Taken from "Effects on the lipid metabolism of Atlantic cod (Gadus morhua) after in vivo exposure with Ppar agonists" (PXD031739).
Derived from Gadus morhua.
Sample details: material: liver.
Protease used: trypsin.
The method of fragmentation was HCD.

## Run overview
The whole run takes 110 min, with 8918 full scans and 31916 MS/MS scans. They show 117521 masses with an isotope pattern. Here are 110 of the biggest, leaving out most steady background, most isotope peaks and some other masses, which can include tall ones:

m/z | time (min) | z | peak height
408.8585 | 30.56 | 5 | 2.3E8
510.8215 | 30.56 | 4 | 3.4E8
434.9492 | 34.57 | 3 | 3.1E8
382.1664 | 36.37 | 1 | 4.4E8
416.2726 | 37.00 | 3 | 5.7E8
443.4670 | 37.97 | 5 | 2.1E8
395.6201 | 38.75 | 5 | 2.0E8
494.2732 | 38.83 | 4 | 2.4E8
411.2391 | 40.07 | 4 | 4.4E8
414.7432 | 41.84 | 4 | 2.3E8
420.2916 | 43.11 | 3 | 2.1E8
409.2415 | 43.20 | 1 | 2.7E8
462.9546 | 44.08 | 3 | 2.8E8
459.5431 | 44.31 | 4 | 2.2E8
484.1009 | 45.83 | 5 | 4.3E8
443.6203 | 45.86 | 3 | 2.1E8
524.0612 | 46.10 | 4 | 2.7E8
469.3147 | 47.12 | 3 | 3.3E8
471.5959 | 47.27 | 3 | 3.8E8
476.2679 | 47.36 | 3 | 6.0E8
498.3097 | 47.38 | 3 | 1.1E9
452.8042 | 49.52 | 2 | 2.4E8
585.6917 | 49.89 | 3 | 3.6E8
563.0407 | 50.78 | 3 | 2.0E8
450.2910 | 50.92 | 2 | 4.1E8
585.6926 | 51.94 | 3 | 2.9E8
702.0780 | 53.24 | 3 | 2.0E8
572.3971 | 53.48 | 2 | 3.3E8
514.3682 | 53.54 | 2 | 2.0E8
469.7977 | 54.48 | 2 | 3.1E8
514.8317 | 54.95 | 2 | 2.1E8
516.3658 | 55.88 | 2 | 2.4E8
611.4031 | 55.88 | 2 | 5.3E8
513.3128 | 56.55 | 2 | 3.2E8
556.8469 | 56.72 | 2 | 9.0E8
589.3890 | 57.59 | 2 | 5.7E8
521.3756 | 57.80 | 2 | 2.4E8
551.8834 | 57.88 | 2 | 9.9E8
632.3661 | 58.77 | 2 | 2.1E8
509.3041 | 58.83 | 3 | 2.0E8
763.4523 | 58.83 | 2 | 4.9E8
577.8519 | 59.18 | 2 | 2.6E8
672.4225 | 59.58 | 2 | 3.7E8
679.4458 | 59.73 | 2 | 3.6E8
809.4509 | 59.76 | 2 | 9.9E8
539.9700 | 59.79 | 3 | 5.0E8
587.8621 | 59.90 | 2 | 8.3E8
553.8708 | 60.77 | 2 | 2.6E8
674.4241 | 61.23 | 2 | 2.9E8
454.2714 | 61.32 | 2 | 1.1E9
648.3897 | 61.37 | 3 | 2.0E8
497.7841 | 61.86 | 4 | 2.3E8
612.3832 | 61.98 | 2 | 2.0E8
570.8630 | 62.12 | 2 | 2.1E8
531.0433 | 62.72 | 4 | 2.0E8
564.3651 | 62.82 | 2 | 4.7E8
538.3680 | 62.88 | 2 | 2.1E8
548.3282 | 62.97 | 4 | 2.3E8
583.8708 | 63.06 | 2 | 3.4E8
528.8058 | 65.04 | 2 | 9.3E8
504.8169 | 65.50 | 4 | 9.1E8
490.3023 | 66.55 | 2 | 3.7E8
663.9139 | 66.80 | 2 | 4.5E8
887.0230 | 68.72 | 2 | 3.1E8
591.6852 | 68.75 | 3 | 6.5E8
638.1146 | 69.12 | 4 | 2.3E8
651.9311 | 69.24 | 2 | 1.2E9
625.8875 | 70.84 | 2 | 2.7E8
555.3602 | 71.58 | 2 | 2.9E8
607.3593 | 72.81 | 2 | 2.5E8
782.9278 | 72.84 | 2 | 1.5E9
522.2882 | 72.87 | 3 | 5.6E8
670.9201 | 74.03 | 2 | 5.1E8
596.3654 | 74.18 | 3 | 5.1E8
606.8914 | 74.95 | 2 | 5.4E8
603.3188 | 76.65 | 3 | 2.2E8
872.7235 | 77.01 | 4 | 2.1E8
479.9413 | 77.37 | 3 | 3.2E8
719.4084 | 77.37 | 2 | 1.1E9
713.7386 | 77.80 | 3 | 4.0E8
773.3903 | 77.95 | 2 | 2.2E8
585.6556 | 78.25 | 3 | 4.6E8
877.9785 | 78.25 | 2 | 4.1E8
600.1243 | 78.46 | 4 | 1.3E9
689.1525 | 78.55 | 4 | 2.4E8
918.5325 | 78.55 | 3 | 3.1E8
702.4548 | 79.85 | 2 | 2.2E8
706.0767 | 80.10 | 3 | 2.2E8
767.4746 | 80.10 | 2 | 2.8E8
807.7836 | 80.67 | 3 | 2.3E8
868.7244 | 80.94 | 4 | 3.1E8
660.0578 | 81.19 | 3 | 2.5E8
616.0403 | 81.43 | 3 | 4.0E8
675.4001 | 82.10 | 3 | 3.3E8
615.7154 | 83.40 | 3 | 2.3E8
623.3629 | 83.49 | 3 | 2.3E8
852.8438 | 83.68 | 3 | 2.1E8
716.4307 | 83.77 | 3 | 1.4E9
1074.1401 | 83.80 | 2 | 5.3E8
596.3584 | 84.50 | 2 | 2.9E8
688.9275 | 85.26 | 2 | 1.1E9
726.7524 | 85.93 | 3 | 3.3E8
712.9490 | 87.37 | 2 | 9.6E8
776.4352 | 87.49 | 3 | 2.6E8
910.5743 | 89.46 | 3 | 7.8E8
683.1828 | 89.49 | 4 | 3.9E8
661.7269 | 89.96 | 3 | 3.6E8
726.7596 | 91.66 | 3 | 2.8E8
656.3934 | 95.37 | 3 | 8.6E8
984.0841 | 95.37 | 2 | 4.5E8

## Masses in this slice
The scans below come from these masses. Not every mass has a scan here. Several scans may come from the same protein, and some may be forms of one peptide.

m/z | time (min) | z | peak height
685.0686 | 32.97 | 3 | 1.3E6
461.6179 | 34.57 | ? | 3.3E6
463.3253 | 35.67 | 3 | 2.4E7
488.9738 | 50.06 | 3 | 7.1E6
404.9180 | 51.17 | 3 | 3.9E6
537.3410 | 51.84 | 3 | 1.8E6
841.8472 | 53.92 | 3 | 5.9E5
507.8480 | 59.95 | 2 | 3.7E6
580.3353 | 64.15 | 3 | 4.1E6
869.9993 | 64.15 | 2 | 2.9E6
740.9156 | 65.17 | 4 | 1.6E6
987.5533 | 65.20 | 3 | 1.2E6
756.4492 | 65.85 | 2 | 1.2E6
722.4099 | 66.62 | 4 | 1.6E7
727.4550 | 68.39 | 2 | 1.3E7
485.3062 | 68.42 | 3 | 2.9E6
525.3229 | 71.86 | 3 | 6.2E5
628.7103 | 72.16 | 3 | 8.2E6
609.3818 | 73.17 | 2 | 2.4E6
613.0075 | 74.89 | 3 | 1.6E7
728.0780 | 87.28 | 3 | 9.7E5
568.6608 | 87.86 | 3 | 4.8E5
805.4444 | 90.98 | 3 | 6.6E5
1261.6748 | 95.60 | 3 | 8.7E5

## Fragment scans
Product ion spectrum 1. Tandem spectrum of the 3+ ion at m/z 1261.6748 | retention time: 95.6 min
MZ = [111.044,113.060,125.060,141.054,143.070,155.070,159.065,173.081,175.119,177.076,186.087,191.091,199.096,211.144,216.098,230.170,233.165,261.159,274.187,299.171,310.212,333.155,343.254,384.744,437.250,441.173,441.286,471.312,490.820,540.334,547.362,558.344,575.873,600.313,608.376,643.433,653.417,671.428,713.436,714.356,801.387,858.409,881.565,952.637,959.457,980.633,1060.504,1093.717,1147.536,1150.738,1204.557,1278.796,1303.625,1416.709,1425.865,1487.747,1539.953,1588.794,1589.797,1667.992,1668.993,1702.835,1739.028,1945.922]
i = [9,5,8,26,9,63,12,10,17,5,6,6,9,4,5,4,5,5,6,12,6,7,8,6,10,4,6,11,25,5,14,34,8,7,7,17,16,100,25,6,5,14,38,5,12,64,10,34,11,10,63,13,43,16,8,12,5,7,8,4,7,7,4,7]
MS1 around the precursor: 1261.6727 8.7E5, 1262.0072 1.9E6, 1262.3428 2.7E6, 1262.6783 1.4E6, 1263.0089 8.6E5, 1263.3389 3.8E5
What each peak is: 671.428 b4; 980.633 b7; 1204.557 y11; 1303.625 y12; 881.565 b6; 1093.717 b8; 558.344 b3; 175.119 y1; 643.433 a4; 1416.709 y13; 653.417 b4-H2O; 858.409 y7; 1278.796 b10; 1487.747 y14; 299.171 int(IGQ); 959.457 y8; 1147.536 y10; 471.312 b2; 1060.504 y9; 437.250 y3; 1150.738 b9; 1589.797 y15 iso1; 343.254 b1; 1425.865 b11; 1668.993 b13 iso1; 608.376 int(PLVIGQ); 1945.922 y18; 1702.835 y16; 333.155 int(GQF); 1588.794 y15; 600.313 y4; 274.187 y2; 714.356 y5; 186.087 int(GQ); 310.212 int(PLV); 540.334 b3-H2O; 801.387 y6; 216.098 int(QS); 261.159 int(FL); 233.165 int(FL-CO); 952.637 a7; 230.170 whole tag; 1667.992 b13; 211.144 int(IP); 1739.028 b14; 441.173 int(NYY)
Proposed peptides:
1. [TMT6plex]-IQSIPLVIGQFLEAVDQNTAIVGSTTGSNYYVR | 99%
From: Proteasome 26S subunit, ATPase 4 (A0A8C5FCZ0)

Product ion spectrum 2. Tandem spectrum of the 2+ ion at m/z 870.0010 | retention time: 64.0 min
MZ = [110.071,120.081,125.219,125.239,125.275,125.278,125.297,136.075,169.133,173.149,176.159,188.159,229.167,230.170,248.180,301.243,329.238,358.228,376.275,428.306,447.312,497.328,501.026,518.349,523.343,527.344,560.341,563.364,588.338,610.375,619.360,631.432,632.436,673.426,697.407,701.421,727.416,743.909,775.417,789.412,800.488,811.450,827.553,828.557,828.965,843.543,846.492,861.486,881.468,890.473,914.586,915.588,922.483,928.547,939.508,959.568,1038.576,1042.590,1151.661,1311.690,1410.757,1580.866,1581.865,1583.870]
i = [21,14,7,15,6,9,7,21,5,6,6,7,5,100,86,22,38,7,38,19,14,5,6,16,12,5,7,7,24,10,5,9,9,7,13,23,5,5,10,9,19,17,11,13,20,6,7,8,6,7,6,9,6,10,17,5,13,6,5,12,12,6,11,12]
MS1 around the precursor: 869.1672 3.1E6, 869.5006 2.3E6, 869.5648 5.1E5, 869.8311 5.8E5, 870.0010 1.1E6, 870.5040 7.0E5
What each peak is: 230.170 whole tag; 376.275 y1; 329.238 b1; 588.338 b3; 701.421 b4; 301.243 a1; 428.306 b2; 800.488 b5; 811.450 y5; 939.508 y6; 120.081 immonium F; 697.407 y4; 1038.576 y7; 1410.757 y10; 523.343 y2; 1311.690 y9; 610.375 y3; 928.547 b6; 861.486 p-NH3^2+; 673.426 a4; 560.341 a3; 922.483 y6-NH3; 1042.590 b7; 1151.661 y8
Proposed peptides:
1. [TMT6plex]-VVC[Carbamidomethyl]LVQNSSFK[TMT6plex] | 99%
From: Signal recognition particle subunit SRP72 (srp72, A0A8C5CLN2)

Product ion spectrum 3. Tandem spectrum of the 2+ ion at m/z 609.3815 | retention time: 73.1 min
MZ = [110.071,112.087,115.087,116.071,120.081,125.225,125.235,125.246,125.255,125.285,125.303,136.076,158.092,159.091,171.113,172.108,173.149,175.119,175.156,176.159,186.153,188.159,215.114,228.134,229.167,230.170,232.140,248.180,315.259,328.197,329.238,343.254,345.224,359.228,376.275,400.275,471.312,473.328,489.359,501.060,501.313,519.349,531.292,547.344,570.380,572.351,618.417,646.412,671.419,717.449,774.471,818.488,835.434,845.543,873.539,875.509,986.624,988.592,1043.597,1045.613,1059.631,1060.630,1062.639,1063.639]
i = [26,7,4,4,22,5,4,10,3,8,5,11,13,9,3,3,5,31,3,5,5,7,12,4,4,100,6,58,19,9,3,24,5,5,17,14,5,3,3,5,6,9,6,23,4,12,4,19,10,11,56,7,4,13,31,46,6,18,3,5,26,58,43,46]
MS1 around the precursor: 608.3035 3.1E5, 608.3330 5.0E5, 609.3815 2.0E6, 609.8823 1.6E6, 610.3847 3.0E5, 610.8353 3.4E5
What each peak is: 230.170 whole tag; 774.471 b6; 875.509 y9; 873.539 b7; 175.119 y1; 343.254 b1; 547.344 b3; 120.081 immonium F; 646.412 b4; 315.259 a1; 400.275 b2; 158.092 y1-NH3; 845.543 a7; 572.351 y6; 215.114 y2-NH3; 717.449 b5; 671.419 y7; 519.349 a3; 328.197 y3-NH3; 818.488 y8; 112.087 immonium R-NH3; 232.140 y2; 986.624 b8; 501.313 y5; 345.224 y3; 618.417 a4; 228.134 int(VAG); 171.113 int(VA)
Proposed peptides:
1. [TMT6plex]-LGFVAGVIGR | 99%
From: V-type proton ATPase subunit a (ATP6V0A1, A0A8C5CHB5)

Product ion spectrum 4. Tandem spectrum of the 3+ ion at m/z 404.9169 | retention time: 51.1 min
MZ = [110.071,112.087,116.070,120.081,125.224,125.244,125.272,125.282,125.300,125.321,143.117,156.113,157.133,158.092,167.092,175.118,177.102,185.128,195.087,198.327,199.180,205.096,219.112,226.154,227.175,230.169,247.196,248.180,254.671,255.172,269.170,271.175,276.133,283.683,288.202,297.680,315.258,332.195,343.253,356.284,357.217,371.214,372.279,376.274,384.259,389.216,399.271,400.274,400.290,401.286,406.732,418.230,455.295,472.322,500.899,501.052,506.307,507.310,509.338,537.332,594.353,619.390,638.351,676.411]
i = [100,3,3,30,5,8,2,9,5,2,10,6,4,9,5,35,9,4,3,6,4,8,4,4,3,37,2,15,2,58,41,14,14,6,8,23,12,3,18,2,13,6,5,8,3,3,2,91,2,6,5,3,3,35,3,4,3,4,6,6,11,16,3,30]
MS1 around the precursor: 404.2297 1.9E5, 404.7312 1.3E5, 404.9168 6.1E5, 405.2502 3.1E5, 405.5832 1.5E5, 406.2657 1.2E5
What each peak is: 110.071 immonium H; 400.274 b2; 269.170 b3^2+; 230.169 whole tag; 472.322 y4; 175.118 y1; 120.081 immonium F; 676.411 y6; 297.680 b4^2+; 343.253 b1; 619.390 y5; 276.133 int(GFA); 271.175 y2-NH3; 315.258 a1; 594.353 b4; 158.092 y1-NH3; 177.102 int(GF-CO); 288.202 y2; 205.096 int(GF); 401.286 y3; 371.214 b5^2+; 509.338 a3; 537.332 b3; 372.279 a2; 406.732 b6^2+; 167.092 int(GH-CO); 185.128 int(AL); 199.180 int(LL-CO); 157.133 int(AL-CO); 219.112 int(FA); 384.259 y3-NH3; 112.087 immonium R-NH3; 455.295 y4-NH3; 195.087 int(GH); 389.216 int(GFAL); 332.195 int(FAL); 227.175 int(LL)
Proposed peptides:
1. [TMT6plex]-IGHGFALLR | 99%
From: adenosine deaminase (ada2a, A0A8C5BXL9)

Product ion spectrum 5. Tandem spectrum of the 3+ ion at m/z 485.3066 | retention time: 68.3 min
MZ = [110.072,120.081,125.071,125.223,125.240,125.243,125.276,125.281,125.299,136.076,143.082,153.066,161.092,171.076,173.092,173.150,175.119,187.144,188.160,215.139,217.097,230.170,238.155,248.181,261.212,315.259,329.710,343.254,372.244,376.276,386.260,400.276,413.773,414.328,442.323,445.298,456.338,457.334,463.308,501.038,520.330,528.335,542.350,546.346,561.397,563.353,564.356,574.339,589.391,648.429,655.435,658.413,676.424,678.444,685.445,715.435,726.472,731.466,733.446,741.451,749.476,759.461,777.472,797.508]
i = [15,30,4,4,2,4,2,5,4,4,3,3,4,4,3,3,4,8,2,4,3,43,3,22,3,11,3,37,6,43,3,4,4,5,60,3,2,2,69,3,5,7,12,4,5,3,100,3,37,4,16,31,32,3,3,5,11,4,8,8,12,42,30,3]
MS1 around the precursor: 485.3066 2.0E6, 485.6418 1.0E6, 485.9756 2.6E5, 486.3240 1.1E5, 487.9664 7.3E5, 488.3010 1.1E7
What each peak is: 564.356 y3; 463.308 y2; 442.323 b2; 376.276 y1; 230.170 whole tag; 759.461 b5-H2O; 343.254 b1; 589.391 b3; 676.424 b4; 658.413 b4-H2O; 120.081 immonium F; 777.472 b5; 749.476 a5; 315.259 a1; 187.144 int(TI-CO); 561.397 a3; 414.328 a2; 546.346 y3-H2O; 648.429 a4; 215.139 int(TI); 445.298 y2-H2O
Proposed peptides:
1. [TMT6plex]-LVFSTITSK[TMT6plex] | 99%
From: Proteasome 26S subunit, ATPase 4 (A0A8C5FCZ0)

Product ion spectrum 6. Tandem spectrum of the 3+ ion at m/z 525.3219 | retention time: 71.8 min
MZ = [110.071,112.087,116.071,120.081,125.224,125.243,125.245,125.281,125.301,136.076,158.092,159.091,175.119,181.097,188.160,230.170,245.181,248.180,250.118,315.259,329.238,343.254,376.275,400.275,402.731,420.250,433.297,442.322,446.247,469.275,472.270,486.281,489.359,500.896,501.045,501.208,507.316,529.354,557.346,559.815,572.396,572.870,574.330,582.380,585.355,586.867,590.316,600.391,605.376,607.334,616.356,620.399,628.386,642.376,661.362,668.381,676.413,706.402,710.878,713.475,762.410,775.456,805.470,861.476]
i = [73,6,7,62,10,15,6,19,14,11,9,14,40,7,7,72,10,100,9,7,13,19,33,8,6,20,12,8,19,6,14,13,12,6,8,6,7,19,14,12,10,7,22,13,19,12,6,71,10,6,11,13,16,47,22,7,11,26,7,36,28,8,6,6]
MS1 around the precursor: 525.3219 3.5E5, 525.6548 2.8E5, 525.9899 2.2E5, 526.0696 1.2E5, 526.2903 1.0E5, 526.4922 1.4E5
What each peak is: 230.170 whole tag; 600.391 b4; 175.119 y1; 713.475 b5; 762.410 y8; 574.330 y6; 661.362 y7; 529.354 b3; 329.238 b1; 582.380 b4-H2O; 572.396 a4; 158.092 y1-NH3; 442.322 b2; 861.476 y9; 112.087 immonium R-NH3
Proposed peptides:
1. [TMT6plex]-VISAIVTSGTALGR | 99%
From: Bile salt export pump (LOC115541989, A0A8C5FQB7)

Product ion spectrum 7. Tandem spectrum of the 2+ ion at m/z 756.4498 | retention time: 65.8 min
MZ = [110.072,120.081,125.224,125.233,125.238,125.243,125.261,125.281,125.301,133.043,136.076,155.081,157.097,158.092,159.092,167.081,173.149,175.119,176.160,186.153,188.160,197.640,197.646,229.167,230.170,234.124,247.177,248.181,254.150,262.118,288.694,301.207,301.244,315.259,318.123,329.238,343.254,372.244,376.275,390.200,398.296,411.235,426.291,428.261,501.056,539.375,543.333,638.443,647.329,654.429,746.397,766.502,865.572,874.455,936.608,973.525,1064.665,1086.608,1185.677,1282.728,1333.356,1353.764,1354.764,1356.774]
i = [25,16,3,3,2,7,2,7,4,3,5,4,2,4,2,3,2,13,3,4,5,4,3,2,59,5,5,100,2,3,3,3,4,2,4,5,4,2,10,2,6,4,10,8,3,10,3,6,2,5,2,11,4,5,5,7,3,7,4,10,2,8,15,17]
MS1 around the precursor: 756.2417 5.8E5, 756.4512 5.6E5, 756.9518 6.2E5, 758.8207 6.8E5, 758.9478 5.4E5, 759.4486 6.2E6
What each peak is: 230.170 whole tag; 175.119 y1; 766.502 b5; 539.375 b3; 426.291 b2; 1086.608 y9; 973.525 y8; 638.443 b4; 398.296 a2; 874.455 y7; 936.608 b7; 1185.677 y10; 318.123 y2-NH3; 158.092 y1-NH3; 865.572 b6; 1064.665 b8; 133.043 immonium C(cam); 647.329 y5; 746.397 y6
Proposed peptides:
1. [TMT6plex]-PVLVQVAQLC[Carbamidomethyl]R | 99%
From: Signal recognition particle subunit SRP72 (srp72, A0A8C5CLN2)

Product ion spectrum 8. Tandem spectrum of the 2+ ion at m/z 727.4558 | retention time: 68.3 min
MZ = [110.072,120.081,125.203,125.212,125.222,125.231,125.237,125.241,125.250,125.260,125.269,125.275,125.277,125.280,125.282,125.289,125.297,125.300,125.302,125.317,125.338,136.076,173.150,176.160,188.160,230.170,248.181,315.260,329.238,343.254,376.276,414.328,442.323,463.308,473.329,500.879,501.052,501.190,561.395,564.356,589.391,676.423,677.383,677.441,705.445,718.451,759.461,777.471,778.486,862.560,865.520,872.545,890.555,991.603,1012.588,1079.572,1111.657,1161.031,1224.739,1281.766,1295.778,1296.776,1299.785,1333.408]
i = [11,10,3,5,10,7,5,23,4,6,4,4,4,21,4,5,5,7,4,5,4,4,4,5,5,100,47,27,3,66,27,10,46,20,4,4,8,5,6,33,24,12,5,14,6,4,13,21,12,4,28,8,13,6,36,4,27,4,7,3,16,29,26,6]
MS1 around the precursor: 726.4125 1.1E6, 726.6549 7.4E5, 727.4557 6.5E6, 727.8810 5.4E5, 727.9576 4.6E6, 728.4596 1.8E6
The same neutral mass as scan 5, at another charge and at about the same time. The peaks in common include scan 5's b1, b2, b3, b4, b5, y1, y2 and y3.
What each peak is: 230.170 whole tag; 343.254 b1; 442.323 b2; 1012.588 y7; 564.356 y3; 865.520 y6; 376.276 y1; 315.260 a1; 1111.657 y8; 589.391 b3; 777.471 b5; 463.308 y2; 677.441 y4; 759.461 b5-H2O; 890.555 b6; 676.423 b4; 778.486 y5; 414.328 a2; 120.081 immonium F; 872.545 b6-H2O; 991.603 b7; 561.395 a3; 718.451 p-H2O^2+; 862.560 a6
Proposed peptides:
1. [TMT6plex]-LVFSTITSK[TMT6plex] | 99%
From: Proteasome 26S subunit, ATPase 4 (A0A8C5FCZ0)

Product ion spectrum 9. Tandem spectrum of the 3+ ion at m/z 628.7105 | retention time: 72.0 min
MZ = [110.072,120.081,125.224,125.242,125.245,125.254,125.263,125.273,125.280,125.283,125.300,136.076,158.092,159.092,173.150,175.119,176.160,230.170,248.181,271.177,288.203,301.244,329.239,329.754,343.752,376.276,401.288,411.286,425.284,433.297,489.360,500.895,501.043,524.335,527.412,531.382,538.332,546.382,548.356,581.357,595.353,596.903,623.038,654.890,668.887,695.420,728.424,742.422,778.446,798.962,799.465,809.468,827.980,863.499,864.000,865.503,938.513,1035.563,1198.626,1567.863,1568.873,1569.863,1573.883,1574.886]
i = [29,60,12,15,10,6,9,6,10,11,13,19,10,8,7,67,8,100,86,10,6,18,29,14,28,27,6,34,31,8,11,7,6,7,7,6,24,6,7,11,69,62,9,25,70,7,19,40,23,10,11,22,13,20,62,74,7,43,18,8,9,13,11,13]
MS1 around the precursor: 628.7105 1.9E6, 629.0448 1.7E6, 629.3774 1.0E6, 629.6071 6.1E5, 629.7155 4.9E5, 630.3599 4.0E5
What each peak is: 230.170 whole tag; 668.887 b7^2+; 595.353 b6^2+; 175.119 y1; 120.081 immonium F; 1035.563 y8; 742.422 b8^2+; 425.284 b3^2+; 329.239 b1; 343.752 b2^2+; 538.332 b5^2+; 778.446 y10^2+; 809.468 y6; 136.076 immonium Y; 301.244 a1; 1198.626 y9; 799.465 b9^2+ iso1; 158.092 y1-NH3; 798.962 b9^2+; 271.177 y2-NH3; 623.038 p-NH3^3+; 548.356 y4; 695.420 y5; 938.513 y7; 288.203 y2; 401.288 y3
Proposed peptides:
1. [TMT6plex]-VK[TMT6plex]YPENFFLLR | 99%
From: Serine/threonine-protein phosphatase (A0A8C5CQH0)

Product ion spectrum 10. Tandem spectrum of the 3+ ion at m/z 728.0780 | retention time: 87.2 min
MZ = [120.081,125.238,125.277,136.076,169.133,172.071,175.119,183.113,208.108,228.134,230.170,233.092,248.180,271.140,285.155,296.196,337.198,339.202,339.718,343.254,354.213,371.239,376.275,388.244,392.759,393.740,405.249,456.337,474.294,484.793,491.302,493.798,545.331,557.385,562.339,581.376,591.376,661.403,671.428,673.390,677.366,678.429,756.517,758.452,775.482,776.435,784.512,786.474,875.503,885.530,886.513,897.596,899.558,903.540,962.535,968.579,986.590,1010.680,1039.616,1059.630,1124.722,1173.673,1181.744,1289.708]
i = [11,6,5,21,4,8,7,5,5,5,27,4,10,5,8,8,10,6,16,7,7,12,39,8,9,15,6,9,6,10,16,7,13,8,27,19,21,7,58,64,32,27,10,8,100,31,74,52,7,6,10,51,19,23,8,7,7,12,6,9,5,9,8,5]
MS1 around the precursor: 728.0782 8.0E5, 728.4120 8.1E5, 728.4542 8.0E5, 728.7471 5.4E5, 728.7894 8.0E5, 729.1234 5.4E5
What each peak is: 673.390 b4; 786.474 b5; 376.275 y1; 677.366 y4; 776.435 y5; 562.339 y3; 230.170 whole tag; 136.076 immonium Y; 899.558 b6; 491.302 y2; 545.331 b3; 962.535 y7; 968.579 b7-H2O; 986.590 b7; 875.503 y6; 1039.616 b8-H2O; 474.294 b2; 1289.708 b10-H2O
Proposed peptides:
1. [TMT6plex]-MLAQLISAYSVVDADK[TMT6plex] | 99%
From: Signal recognition particle subunit SRP72 (srp72, A0A8C5CLN2)
Another precursor seems to contribute: [TMT6plex]-LLTNLLLNGVQPPPLPVR/3 at m/z 728.45, with 175.119 y1; 371.239 y3; 456.337 b2; 557.385 b3; 581.376 y5; 671.428 b4; 678.429 y6; 775.482 y7; 784.512 b5; 897.596 b6; 903.540 y8; 1010.680 b7; 1059.630 y10; 1124.722 b8; 1173.673 y11; 1181.744 b9

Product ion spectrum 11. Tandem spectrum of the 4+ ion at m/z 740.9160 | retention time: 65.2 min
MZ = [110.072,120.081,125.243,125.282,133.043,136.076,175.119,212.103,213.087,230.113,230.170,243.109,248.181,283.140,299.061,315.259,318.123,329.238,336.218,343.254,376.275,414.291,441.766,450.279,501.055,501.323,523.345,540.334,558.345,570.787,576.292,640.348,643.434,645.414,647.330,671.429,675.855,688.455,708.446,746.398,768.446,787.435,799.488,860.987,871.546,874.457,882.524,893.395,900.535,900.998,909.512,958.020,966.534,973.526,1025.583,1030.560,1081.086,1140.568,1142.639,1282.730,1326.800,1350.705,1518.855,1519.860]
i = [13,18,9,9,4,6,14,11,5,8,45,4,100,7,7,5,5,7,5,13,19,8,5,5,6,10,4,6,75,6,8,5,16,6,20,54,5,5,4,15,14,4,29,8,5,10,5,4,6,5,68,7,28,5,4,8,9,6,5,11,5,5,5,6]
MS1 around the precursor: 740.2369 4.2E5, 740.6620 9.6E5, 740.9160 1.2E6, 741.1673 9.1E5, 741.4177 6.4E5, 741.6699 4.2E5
What each peak is: 558.345 b4; 909.512 y16^2+; 671.429 b5; 230.170 whole tag; 799.488 b6; 966.534 y17^2+; 647.330 y5; 643.434 a5; 746.398 y6; 768.446 y13^2+; 175.119 y1; 343.254 b1; 212.103 int(NP); 1282.730 y11; 874.457 y7; 501.323 b3; 1081.086 y19^2+; 860.987 y15^2+; 414.291 b2; 1030.560 y18^2+; 230.113 int(QT); 576.292 y4; 958.020 y17-NH3^2+; 283.140 int(PGQ); 900.535 b7; 540.334 b4-H2O; 1519.860 y13-NH3 iso1; 318.123 y2-NH3; 1142.639 b9; 900.998 y16-NH3^2+; 315.259 a1; 450.279 int(PRPV); 1518.855 y13-NH3; 882.524 b7-H2O; 973.526 y8; 243.109 int(QN); 133.043 immonium C(cam)
Proposed peptides:
1. [TMT6plex]-LASGLQTQNPGQPRPVLVQVAQLC[Carbamidomethyl]R as its M+1 isotope | 99%
From: Signal recognition particle subunit SRP72 (srp72, A0A8C5CLN2)

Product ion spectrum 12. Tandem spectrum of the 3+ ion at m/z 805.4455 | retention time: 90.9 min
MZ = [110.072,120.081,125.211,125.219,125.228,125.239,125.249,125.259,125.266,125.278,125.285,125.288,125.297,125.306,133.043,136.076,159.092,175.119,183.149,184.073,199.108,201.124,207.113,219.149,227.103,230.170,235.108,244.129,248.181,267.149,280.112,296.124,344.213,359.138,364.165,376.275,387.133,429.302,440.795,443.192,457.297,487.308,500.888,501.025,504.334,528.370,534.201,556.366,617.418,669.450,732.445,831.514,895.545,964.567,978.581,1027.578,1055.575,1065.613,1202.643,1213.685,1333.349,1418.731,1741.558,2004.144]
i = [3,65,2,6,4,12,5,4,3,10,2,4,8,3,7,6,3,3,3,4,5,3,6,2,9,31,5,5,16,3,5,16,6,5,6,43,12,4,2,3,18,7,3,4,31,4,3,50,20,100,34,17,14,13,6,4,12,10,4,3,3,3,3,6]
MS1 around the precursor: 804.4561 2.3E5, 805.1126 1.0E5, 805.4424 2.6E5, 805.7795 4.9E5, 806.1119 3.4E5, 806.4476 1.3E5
What each peak is: 669.450 b4; 120.081 immonium F; 556.366 b3; 376.275 y1; 732.445 y4; 230.170 whole tag; 504.334 y2; 617.418 y3; 457.297 b2; 831.514 y5; 895.545 b6; 1055.575 b7; 387.133 int(PEC[Carbamidomethyl]); 1065.613 y7; 227.103 int(PE); 487.308 y2-NH3; 133.043 immonium C(cam); 344.213 b1; 978.581 y6; 207.113 int(FS-CO); 235.108 int(FS); 199.108 int(PE-CO); 1202.643 b8; 528.370 a3; 1027.578 a7; 429.302 a2; 534.201 int(PEC[Carbamidomethyl]F); 1418.731 b10-H2O
Proposed peptides:
1. [TMT6plex]-NLVLPEC[Carbamidomethyl]FFSFVDLQK[TMT6plex] | 99%
From: Epithelial splicing regulatory protein 2 (ESRP2, A0A8C5FPR6)

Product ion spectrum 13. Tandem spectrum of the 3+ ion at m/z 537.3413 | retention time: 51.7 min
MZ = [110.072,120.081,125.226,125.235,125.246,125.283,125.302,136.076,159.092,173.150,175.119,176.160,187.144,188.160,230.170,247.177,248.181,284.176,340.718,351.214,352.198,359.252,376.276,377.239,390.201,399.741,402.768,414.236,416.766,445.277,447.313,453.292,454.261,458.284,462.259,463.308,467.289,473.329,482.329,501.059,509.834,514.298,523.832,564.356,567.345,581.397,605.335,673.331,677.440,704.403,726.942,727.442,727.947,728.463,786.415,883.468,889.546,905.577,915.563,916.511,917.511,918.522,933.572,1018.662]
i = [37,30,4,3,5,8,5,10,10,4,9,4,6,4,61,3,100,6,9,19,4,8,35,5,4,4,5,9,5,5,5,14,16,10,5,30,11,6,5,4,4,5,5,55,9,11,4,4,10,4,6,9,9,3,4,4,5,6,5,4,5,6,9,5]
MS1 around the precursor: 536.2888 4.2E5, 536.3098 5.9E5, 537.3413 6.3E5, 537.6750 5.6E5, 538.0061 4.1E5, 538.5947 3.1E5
Compared with scan 5, this peptide measures about 156.10 Da heavier. Recurring here: that scan's y1, y2 and y3. Shifted by that mass: scan 5's b5 to 933.572 (b6 here).
What each peak is: 230.170 whole tag; 564.356 y3; 376.276 y1; 120.081 immonium F; 463.308 y2; 581.397 b3-NH3; 467.289 b6^2+; 677.440 y4; 458.284 b6-H2O^2+; 933.572 b6; 359.252 y1-NH3; 905.577 a6; 482.329 b2-NH3; 523.832 b7^2+; 416.766 b5^2+; 915.563 b6-H2O; 728.463 b4-NH3
Proposed peptides:
1. [TMT6plex]-RLVFSTITSK[TMT6plex] | 99%
From: Proteasome 26S subunit, ATPase 4 (A0A8C5FCZ0)

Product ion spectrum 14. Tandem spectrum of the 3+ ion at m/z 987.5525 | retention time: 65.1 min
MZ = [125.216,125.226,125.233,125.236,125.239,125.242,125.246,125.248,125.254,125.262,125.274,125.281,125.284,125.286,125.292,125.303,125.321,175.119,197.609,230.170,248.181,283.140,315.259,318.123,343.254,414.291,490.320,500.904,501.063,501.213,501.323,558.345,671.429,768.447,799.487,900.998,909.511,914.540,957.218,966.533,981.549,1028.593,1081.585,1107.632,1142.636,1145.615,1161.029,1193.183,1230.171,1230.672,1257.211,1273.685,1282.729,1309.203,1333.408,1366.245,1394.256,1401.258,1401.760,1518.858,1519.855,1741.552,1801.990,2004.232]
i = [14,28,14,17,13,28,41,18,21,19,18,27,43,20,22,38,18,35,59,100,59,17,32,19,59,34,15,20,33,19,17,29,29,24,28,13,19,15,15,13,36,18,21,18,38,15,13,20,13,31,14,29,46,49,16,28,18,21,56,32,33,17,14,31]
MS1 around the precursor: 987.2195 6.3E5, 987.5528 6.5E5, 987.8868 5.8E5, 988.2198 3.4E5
What each peak is: 230.170 whole tag; 343.254 b1; 1309.203 y24^2+; 1282.729 y11; 1142.636 b9; 981.549 p-NH3^3+; 175.119 y1; 414.291 b2; 1519.855 y13-NH3 iso1; 315.259 a1; 1518.858 y13-NH3; 1230.672 y22^2+ iso1; 558.345 b4; 671.429 b5; 1273.685 y23^2+; 799.487 b6; 768.447 y13^2+; 318.123 y2-NH3; 909.511 y16^2+; 1107.632 b19^2+; 1028.593 b8; 501.323 b3; 283.140 int(PGQ); 900.998 y16-NH3^2+; 1230.171 y22^2+; 966.533 y17^2+
Proposed peptides:
1. [TMT6plex]-LASGLQTQNPGQPRPVLVQVAQLC[Carbamidomethyl]R as its M+1 isotope | 99%
From: Signal recognition particle subunit SRP72 (srp72, A0A8C5CLN2)

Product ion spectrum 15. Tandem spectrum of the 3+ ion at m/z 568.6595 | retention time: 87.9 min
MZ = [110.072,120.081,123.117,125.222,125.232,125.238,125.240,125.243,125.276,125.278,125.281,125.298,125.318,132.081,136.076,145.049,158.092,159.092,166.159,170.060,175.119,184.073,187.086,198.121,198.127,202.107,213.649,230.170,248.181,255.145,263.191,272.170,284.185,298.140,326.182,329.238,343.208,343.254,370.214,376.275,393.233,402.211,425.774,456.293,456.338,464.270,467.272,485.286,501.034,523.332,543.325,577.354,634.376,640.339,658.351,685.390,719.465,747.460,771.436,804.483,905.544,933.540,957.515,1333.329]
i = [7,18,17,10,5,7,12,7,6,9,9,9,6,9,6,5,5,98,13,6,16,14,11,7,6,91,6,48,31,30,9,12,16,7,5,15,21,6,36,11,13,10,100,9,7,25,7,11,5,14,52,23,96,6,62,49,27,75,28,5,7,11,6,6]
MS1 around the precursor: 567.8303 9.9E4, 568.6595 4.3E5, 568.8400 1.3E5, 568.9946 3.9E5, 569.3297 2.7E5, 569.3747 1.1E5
What each peak is: 159.092 immonium W; 634.376 b4; 747.460 b5; 658.351 y6; 543.325 y5; 230.170 whole tag; 255.145 y2-NH3; 771.436 y7; 719.465 a5; 464.270 b2; 577.354 b3; 343.208 y3; 175.119 y1; 393.233 b1; 272.170 y2; 933.540 b6; 456.293 y4; 905.544 a6; 640.339 y6-H2O; 957.515 y8; 136.076 immonium Y; 326.182 y3-NH3; 158.092 y1-NH3
Proposed peptides:
1. [TMT6plex]-YALGLWLDSLAPR | 99%
From: m7GpppN-mRNA hydrolase NUDT17 (A0A8C5BLA8)

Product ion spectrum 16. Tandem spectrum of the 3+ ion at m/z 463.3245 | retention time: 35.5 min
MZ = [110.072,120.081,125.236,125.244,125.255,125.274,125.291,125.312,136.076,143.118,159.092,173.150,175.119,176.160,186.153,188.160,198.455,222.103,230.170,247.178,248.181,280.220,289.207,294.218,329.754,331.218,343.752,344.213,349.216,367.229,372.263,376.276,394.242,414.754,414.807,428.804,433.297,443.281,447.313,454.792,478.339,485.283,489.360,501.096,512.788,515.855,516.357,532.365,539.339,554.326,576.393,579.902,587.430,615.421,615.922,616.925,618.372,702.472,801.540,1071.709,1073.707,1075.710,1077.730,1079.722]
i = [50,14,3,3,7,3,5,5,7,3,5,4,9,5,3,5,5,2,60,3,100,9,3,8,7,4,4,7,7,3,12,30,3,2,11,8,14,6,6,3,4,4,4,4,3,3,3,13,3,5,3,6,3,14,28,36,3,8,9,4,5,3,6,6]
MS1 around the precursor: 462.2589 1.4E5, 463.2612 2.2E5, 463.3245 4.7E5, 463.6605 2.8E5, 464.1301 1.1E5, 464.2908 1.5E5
What each peak is: 230.170 whole tag; 376.276 y1; 433.297 y2; 532.365 y3; 372.263 b3^2+; 801.540 y6; 702.472 y5; 294.218 b1^2+; 428.804 b4^2+; 343.752 b2^2+; 478.339 b5^2+; 587.430 b1
Proposed peptides:
1. [TMT6plex]-K[TMT6plex]VGIVGK[TMT6plex] | 99%
From: Large ribosomal subunit protein eL43 (A0A8C5BKF9)

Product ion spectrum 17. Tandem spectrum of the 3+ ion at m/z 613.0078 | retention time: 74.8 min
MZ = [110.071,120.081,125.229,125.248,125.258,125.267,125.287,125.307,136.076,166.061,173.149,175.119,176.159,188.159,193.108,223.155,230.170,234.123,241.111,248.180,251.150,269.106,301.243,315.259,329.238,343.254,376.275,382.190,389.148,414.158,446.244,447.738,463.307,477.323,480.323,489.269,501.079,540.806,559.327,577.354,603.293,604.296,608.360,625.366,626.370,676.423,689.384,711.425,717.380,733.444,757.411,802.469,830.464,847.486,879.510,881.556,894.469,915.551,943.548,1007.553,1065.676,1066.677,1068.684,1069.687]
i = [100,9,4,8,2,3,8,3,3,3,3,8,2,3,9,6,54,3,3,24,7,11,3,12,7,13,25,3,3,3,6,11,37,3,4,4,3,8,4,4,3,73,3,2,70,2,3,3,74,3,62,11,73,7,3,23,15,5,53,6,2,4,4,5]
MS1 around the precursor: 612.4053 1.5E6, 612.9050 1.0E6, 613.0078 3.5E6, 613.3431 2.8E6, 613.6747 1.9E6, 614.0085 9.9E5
What each peak is: 110.071 immonium H; 717.380 b4; 604.296 b3; 830.464 b5; 626.370 y3; 757.411 y4; 230.170 whole tag; 943.548 b6; 463.307 y2; 376.275 y1; 894.469 y5; 447.738 y5^2+; 269.106 int(HM); 802.469 a5; 540.806 b7^2+; 329.238 b1; 251.150 int(LH); 223.155 y2-H2O^2+; 1007.553 y6; 915.551 a6; 489.269 b2; 389.148 int(C[Carbamidomethyl]DL); 301.243 a1; 689.384 a4; 241.111 int(HM-CO); 382.190 int(LHM); 608.360 y3-H2O; 136.076 immonium Y
Proposed peptides:
1. [TMT6plex]-VC[Carbamidomethyl]DLILHMYSK[TMT6plex] | 99%
From: Glyceraldehyde-3-phosphate dehydrogenase (A0A8C5A1K8)

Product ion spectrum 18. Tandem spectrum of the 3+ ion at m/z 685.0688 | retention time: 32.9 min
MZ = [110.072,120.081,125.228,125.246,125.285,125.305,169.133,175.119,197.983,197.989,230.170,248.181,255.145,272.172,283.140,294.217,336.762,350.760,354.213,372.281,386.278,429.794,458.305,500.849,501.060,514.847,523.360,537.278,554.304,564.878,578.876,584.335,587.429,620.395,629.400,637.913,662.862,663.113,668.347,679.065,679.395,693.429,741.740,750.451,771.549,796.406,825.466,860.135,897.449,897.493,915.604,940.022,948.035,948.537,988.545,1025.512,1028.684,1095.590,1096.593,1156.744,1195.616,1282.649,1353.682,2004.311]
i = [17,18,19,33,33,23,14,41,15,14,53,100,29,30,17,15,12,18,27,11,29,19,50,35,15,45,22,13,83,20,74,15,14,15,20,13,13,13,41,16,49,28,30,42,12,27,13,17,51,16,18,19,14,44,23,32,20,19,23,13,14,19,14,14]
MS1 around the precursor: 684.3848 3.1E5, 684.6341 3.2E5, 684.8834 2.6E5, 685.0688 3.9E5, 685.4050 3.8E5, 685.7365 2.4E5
What each peak is: 554.304 y5; 578.876 b7^2+; 230.170 whole tag; 897.449 y8; 458.305 b5^2+; 679.395 p-NH3^3+; 514.847 b6^2+; 750.451 b10^2+; 668.347 y6; 175.119 y1; 1025.512 y9; 272.172 y2; 255.145 y2-NH3; 386.278 b3^2+; 693.429 b9^2+; 796.406 y7; 1028.684 b6; 629.400 b8^2+; 1282.649 y12; 429.794 b4^2+; 350.760 b2^2+; 915.604 b5; 283.140 int(PGQ); 679.065 p-H2O^3+; 620.395 b8-H2O^2+; 294.217 b1^2+; 587.429 b1; 1195.616 y11; 1353.682 y13; 1156.744 b7; 537.278 y5-NH3; 771.549 b3
Proposed peptides:
1. [TMT6plex]-K[TMT6plex]LASGLQTQNPGQPR | 99%
From: Signal recognition particle subunit SRP72 (srp72, A0A8C5CLN2)

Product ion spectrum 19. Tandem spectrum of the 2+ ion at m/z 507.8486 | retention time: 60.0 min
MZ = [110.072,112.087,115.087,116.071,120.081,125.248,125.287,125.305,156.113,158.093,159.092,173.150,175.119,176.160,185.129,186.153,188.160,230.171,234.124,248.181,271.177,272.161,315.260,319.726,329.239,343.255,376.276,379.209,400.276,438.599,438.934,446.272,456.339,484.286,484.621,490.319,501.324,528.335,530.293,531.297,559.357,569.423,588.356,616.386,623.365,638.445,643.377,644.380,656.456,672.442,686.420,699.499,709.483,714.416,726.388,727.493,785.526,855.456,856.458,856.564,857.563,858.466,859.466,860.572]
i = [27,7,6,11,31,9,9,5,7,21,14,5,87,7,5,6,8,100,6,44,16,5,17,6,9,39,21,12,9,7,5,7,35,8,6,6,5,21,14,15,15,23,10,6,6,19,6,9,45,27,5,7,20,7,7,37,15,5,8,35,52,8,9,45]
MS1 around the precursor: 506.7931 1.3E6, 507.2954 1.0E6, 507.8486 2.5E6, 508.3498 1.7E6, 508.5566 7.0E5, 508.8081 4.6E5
What each peak is: 230.171 whole tag; 175.119 y1; 656.456 b4; 343.255 b1; 727.493 b5; 456.339 b2; 672.442 y6; 569.423 b3; 158.093 y1-NH3; 709.483 b5-H2O; 638.445 b4-H2O; 315.260 a1; 271.177 y2-NH3; 559.357 y5; 446.272 y4; 699.499 a5; 112.087 immonium R-NH3; 272.161 int(ISA)
Proposed peptides:
1. [TMT6plex]-LIISAIR | 35%
2. [TMT6plex]-ILLSALR | 30%
3. [TMT6plex]-LILSALR | 30%
Leucine and isoleucine cannot be told apart here.
From: Unc-45 myosin chaperone A (A0A8C5FR63)

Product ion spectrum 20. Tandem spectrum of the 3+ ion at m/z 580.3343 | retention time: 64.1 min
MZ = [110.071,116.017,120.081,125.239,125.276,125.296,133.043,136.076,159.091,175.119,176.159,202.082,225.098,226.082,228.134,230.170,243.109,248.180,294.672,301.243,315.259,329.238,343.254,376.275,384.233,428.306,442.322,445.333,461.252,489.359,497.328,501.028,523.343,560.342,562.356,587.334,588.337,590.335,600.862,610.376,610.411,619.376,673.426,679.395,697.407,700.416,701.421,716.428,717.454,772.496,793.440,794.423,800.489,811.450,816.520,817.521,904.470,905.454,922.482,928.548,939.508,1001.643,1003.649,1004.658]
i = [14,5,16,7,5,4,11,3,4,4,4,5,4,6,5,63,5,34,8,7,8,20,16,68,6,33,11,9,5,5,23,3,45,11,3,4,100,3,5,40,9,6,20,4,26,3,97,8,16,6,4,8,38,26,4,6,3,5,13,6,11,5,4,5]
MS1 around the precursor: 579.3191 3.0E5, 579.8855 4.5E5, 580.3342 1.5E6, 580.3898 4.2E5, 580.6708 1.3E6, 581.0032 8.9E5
Same neutral mass as scan 2, at another charge and at about the same time. Shared peaks include scan 2's b5, b6, y1, y2, y3, y4, y5 and y6.
What each peak is: 588.337 b3; 701.421 b4; 376.275 y1; 230.170 whole tag; 523.343 y2; 610.376 y3; 800.489 b5; 428.306 b2; 697.407 y4; 811.450 y5; 673.426 a4; 329.238 b1; 120.081 immonium F; 922.482 y6-NH3; 560.342 a3; 133.043 immonium C(cam); 939.508 y6; 794.423 y5-NH3; 301.243 a1; 772.496 a5; 928.548 b6; 461.252 y6-H2O^2+; 228.134 int(VQ); 202.082 int(NS); 243.109 int(QN); 793.440 y5-H2O; 679.395 y4-H2O
Proposed peptides:
1. [TMT6plex]-VVC[Carbamidomethyl]LVQNSSFK[TMT6plex] | 99%
From: Signal recognition particle subunit SRP72 (srp72, A0A8C5CLN2)

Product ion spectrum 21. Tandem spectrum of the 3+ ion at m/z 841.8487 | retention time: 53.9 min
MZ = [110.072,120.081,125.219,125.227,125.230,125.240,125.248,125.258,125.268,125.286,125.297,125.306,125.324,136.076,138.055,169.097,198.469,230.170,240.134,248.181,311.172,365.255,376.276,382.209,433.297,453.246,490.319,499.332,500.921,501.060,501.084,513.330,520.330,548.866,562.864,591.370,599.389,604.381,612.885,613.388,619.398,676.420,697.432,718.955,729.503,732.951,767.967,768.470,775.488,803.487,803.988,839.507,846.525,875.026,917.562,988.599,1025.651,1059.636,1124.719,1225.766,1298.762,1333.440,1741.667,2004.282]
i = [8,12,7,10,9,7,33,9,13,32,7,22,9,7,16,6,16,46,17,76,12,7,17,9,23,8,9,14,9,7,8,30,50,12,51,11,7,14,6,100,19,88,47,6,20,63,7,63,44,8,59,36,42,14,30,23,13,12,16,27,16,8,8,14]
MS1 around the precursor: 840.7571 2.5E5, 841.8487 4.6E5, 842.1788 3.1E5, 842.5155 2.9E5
What each peak is: nothing assigned
Proposed peptides: unassigned

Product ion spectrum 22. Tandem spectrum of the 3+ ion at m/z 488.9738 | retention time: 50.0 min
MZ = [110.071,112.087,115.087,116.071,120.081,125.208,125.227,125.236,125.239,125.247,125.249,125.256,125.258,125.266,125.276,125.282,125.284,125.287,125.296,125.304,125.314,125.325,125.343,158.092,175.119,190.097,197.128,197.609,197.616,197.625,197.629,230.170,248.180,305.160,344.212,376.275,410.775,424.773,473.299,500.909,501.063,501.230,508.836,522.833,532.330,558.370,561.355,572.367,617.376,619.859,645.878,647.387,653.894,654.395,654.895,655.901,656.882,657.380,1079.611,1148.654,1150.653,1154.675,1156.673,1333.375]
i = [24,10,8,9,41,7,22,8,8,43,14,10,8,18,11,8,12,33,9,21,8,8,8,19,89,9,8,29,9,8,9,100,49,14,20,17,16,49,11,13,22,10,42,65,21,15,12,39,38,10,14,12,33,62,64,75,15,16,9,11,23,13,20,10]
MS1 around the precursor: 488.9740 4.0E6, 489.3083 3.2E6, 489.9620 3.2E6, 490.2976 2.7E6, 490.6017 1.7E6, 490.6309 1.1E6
What each peak is: 230.170 whole tag; 175.119 y1; 522.833 b5^2+; 424.773 b3^2+; 120.081 immonium F; 572.367 b6^2+; 617.376 y5; 344.212 b1; 158.092 y1-NH3; 305.160 y2-NH3; 561.355 y7^2+; 473.299 b4^2+; 112.087 immonium R-NH3
Proposed peptides:
1. [TMT6plex]-NFK[TMT6plex]PVVFR | 99%
From: Chromosome 2 open reading frame 76 (C2orf76, A0A8C4YVW3)

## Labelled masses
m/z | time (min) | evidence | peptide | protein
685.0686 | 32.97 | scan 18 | [TMT6plex]-K[TMT6plex]LASGLQTQNPGQPR | srp72
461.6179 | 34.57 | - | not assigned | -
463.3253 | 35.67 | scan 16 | [TMT6plex]-K[TMT6plex]VGIVGK[TMT6plex] | Large ribosomal subunit protein eL43 (A0A8C5BKF9)
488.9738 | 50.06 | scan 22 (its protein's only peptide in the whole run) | [TMT6plex]-NFK[TMT6plex]PVVFR | C2orf76 (rests on one peptide)
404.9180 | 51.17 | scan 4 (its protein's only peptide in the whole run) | [TMT6plex]-IGHGFALLR | ada2a (rests on one peptide)
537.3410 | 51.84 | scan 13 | [TMT6plex]-RLVFSTITSK[TMT6plex] | Proteasome 26S subunit, ATPase 4 (A0A8C5FCZ0)
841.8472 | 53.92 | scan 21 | not assigned | -
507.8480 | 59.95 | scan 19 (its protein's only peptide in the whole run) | [TMT6plex]-LIISAIR (I or L uncertain) | Unc-45 myosin chaperone A (A0A8C5FR63) (rests on one peptide)
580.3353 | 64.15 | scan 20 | [TMT6plex]-VVC[Carbamidomethyl]LVQNSSFK[TMT6plex] | srp72
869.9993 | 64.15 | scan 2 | [TMT6plex]-VVC[Carbamidomethyl]LVQNSSFK[TMT6plex] | srp72
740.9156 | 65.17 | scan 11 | [TMT6plex]-LASGLQTQNPGQPRPVLVQVAQLC[Carbamidomethyl]R as its M+1 isotope | srp72
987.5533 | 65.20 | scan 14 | [TMT6plex]-LASGLQTQNPGQPRPVLVQVAQLC[Carbamidomethyl]R as its M+1 isotope | srp72
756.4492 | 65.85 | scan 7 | [TMT6plex]-PVLVQVAQLC[Carbamidomethyl]R | srp72
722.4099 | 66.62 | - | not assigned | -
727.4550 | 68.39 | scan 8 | [TMT6plex]-LVFSTITSK[TMT6plex] | Proteasome 26S subunit, ATPase 4 (A0A8C5FCZ0)
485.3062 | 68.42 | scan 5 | [TMT6plex]-LVFSTITSK[TMT6plex] | Proteasome 26S subunit, ATPase 4 (A0A8C5FCZ0)
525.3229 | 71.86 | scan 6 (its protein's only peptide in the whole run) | [TMT6plex]-VISAIVTSGTALGR | Bile salt export pump (A0A8C5FQB7) (rests on one peptide)
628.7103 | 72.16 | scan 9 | [TMT6plex]-VK[TMT6plex]YPENFFLLR | Serine/threonine-protein phosphatase (A0A8C5CQH0)
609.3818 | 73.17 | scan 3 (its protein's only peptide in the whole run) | [TMT6plex]-LGFVAGVIGR | ATP6V0A1 (rests on one peptide)
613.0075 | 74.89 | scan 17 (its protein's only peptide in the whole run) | [TMT6plex]-VC[Carbamidomethyl]DLILHMYSK[TMT6plex] | Glyceraldehyde-3-phosphate dehydrogenase (A0A8C5A1K8) (rests on one peptide)
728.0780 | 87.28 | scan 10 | [TMT6plex]-MLAQLISAYSVVDADK[TMT6plex] | srp72
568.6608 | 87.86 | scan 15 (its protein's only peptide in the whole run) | [TMT6plex]-YALGLWLDSLAPR | m7GpppN-mRNA hydrolase NUDT17 (A0A8C5BLA8) (rests on one peptide)
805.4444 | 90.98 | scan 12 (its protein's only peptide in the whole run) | [TMT6plex]-NLVLPEC[Carbamidomethyl]FFSFVDLQK[TMT6plex] | ESRP2 (rests on one peptide)
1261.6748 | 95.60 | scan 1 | [TMT6plex]-IQSIPLVIGQFLEAVDQNTAIVGSTTGSNYYVR | Proteasome 26S subunit, ATPase 4 (A0A8C5FCZ0)

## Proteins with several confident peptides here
- Scans 1, 5, 8 and 13: 3 peptides of Proteasome 26S subunit, ATPase 4 (A0A8C5FCZ0). These scans cover residues 144-176 and 404-413 of its 480 residues.
- Scans 2, 7, 10, 11, 14, 18 and 20: 5 peptides of Signal recognition particle subunit SRP72 (srp72, A0A8C5CLN2). These scans cover residues 49-59, 322-347 and 480-495 of its 666 residues.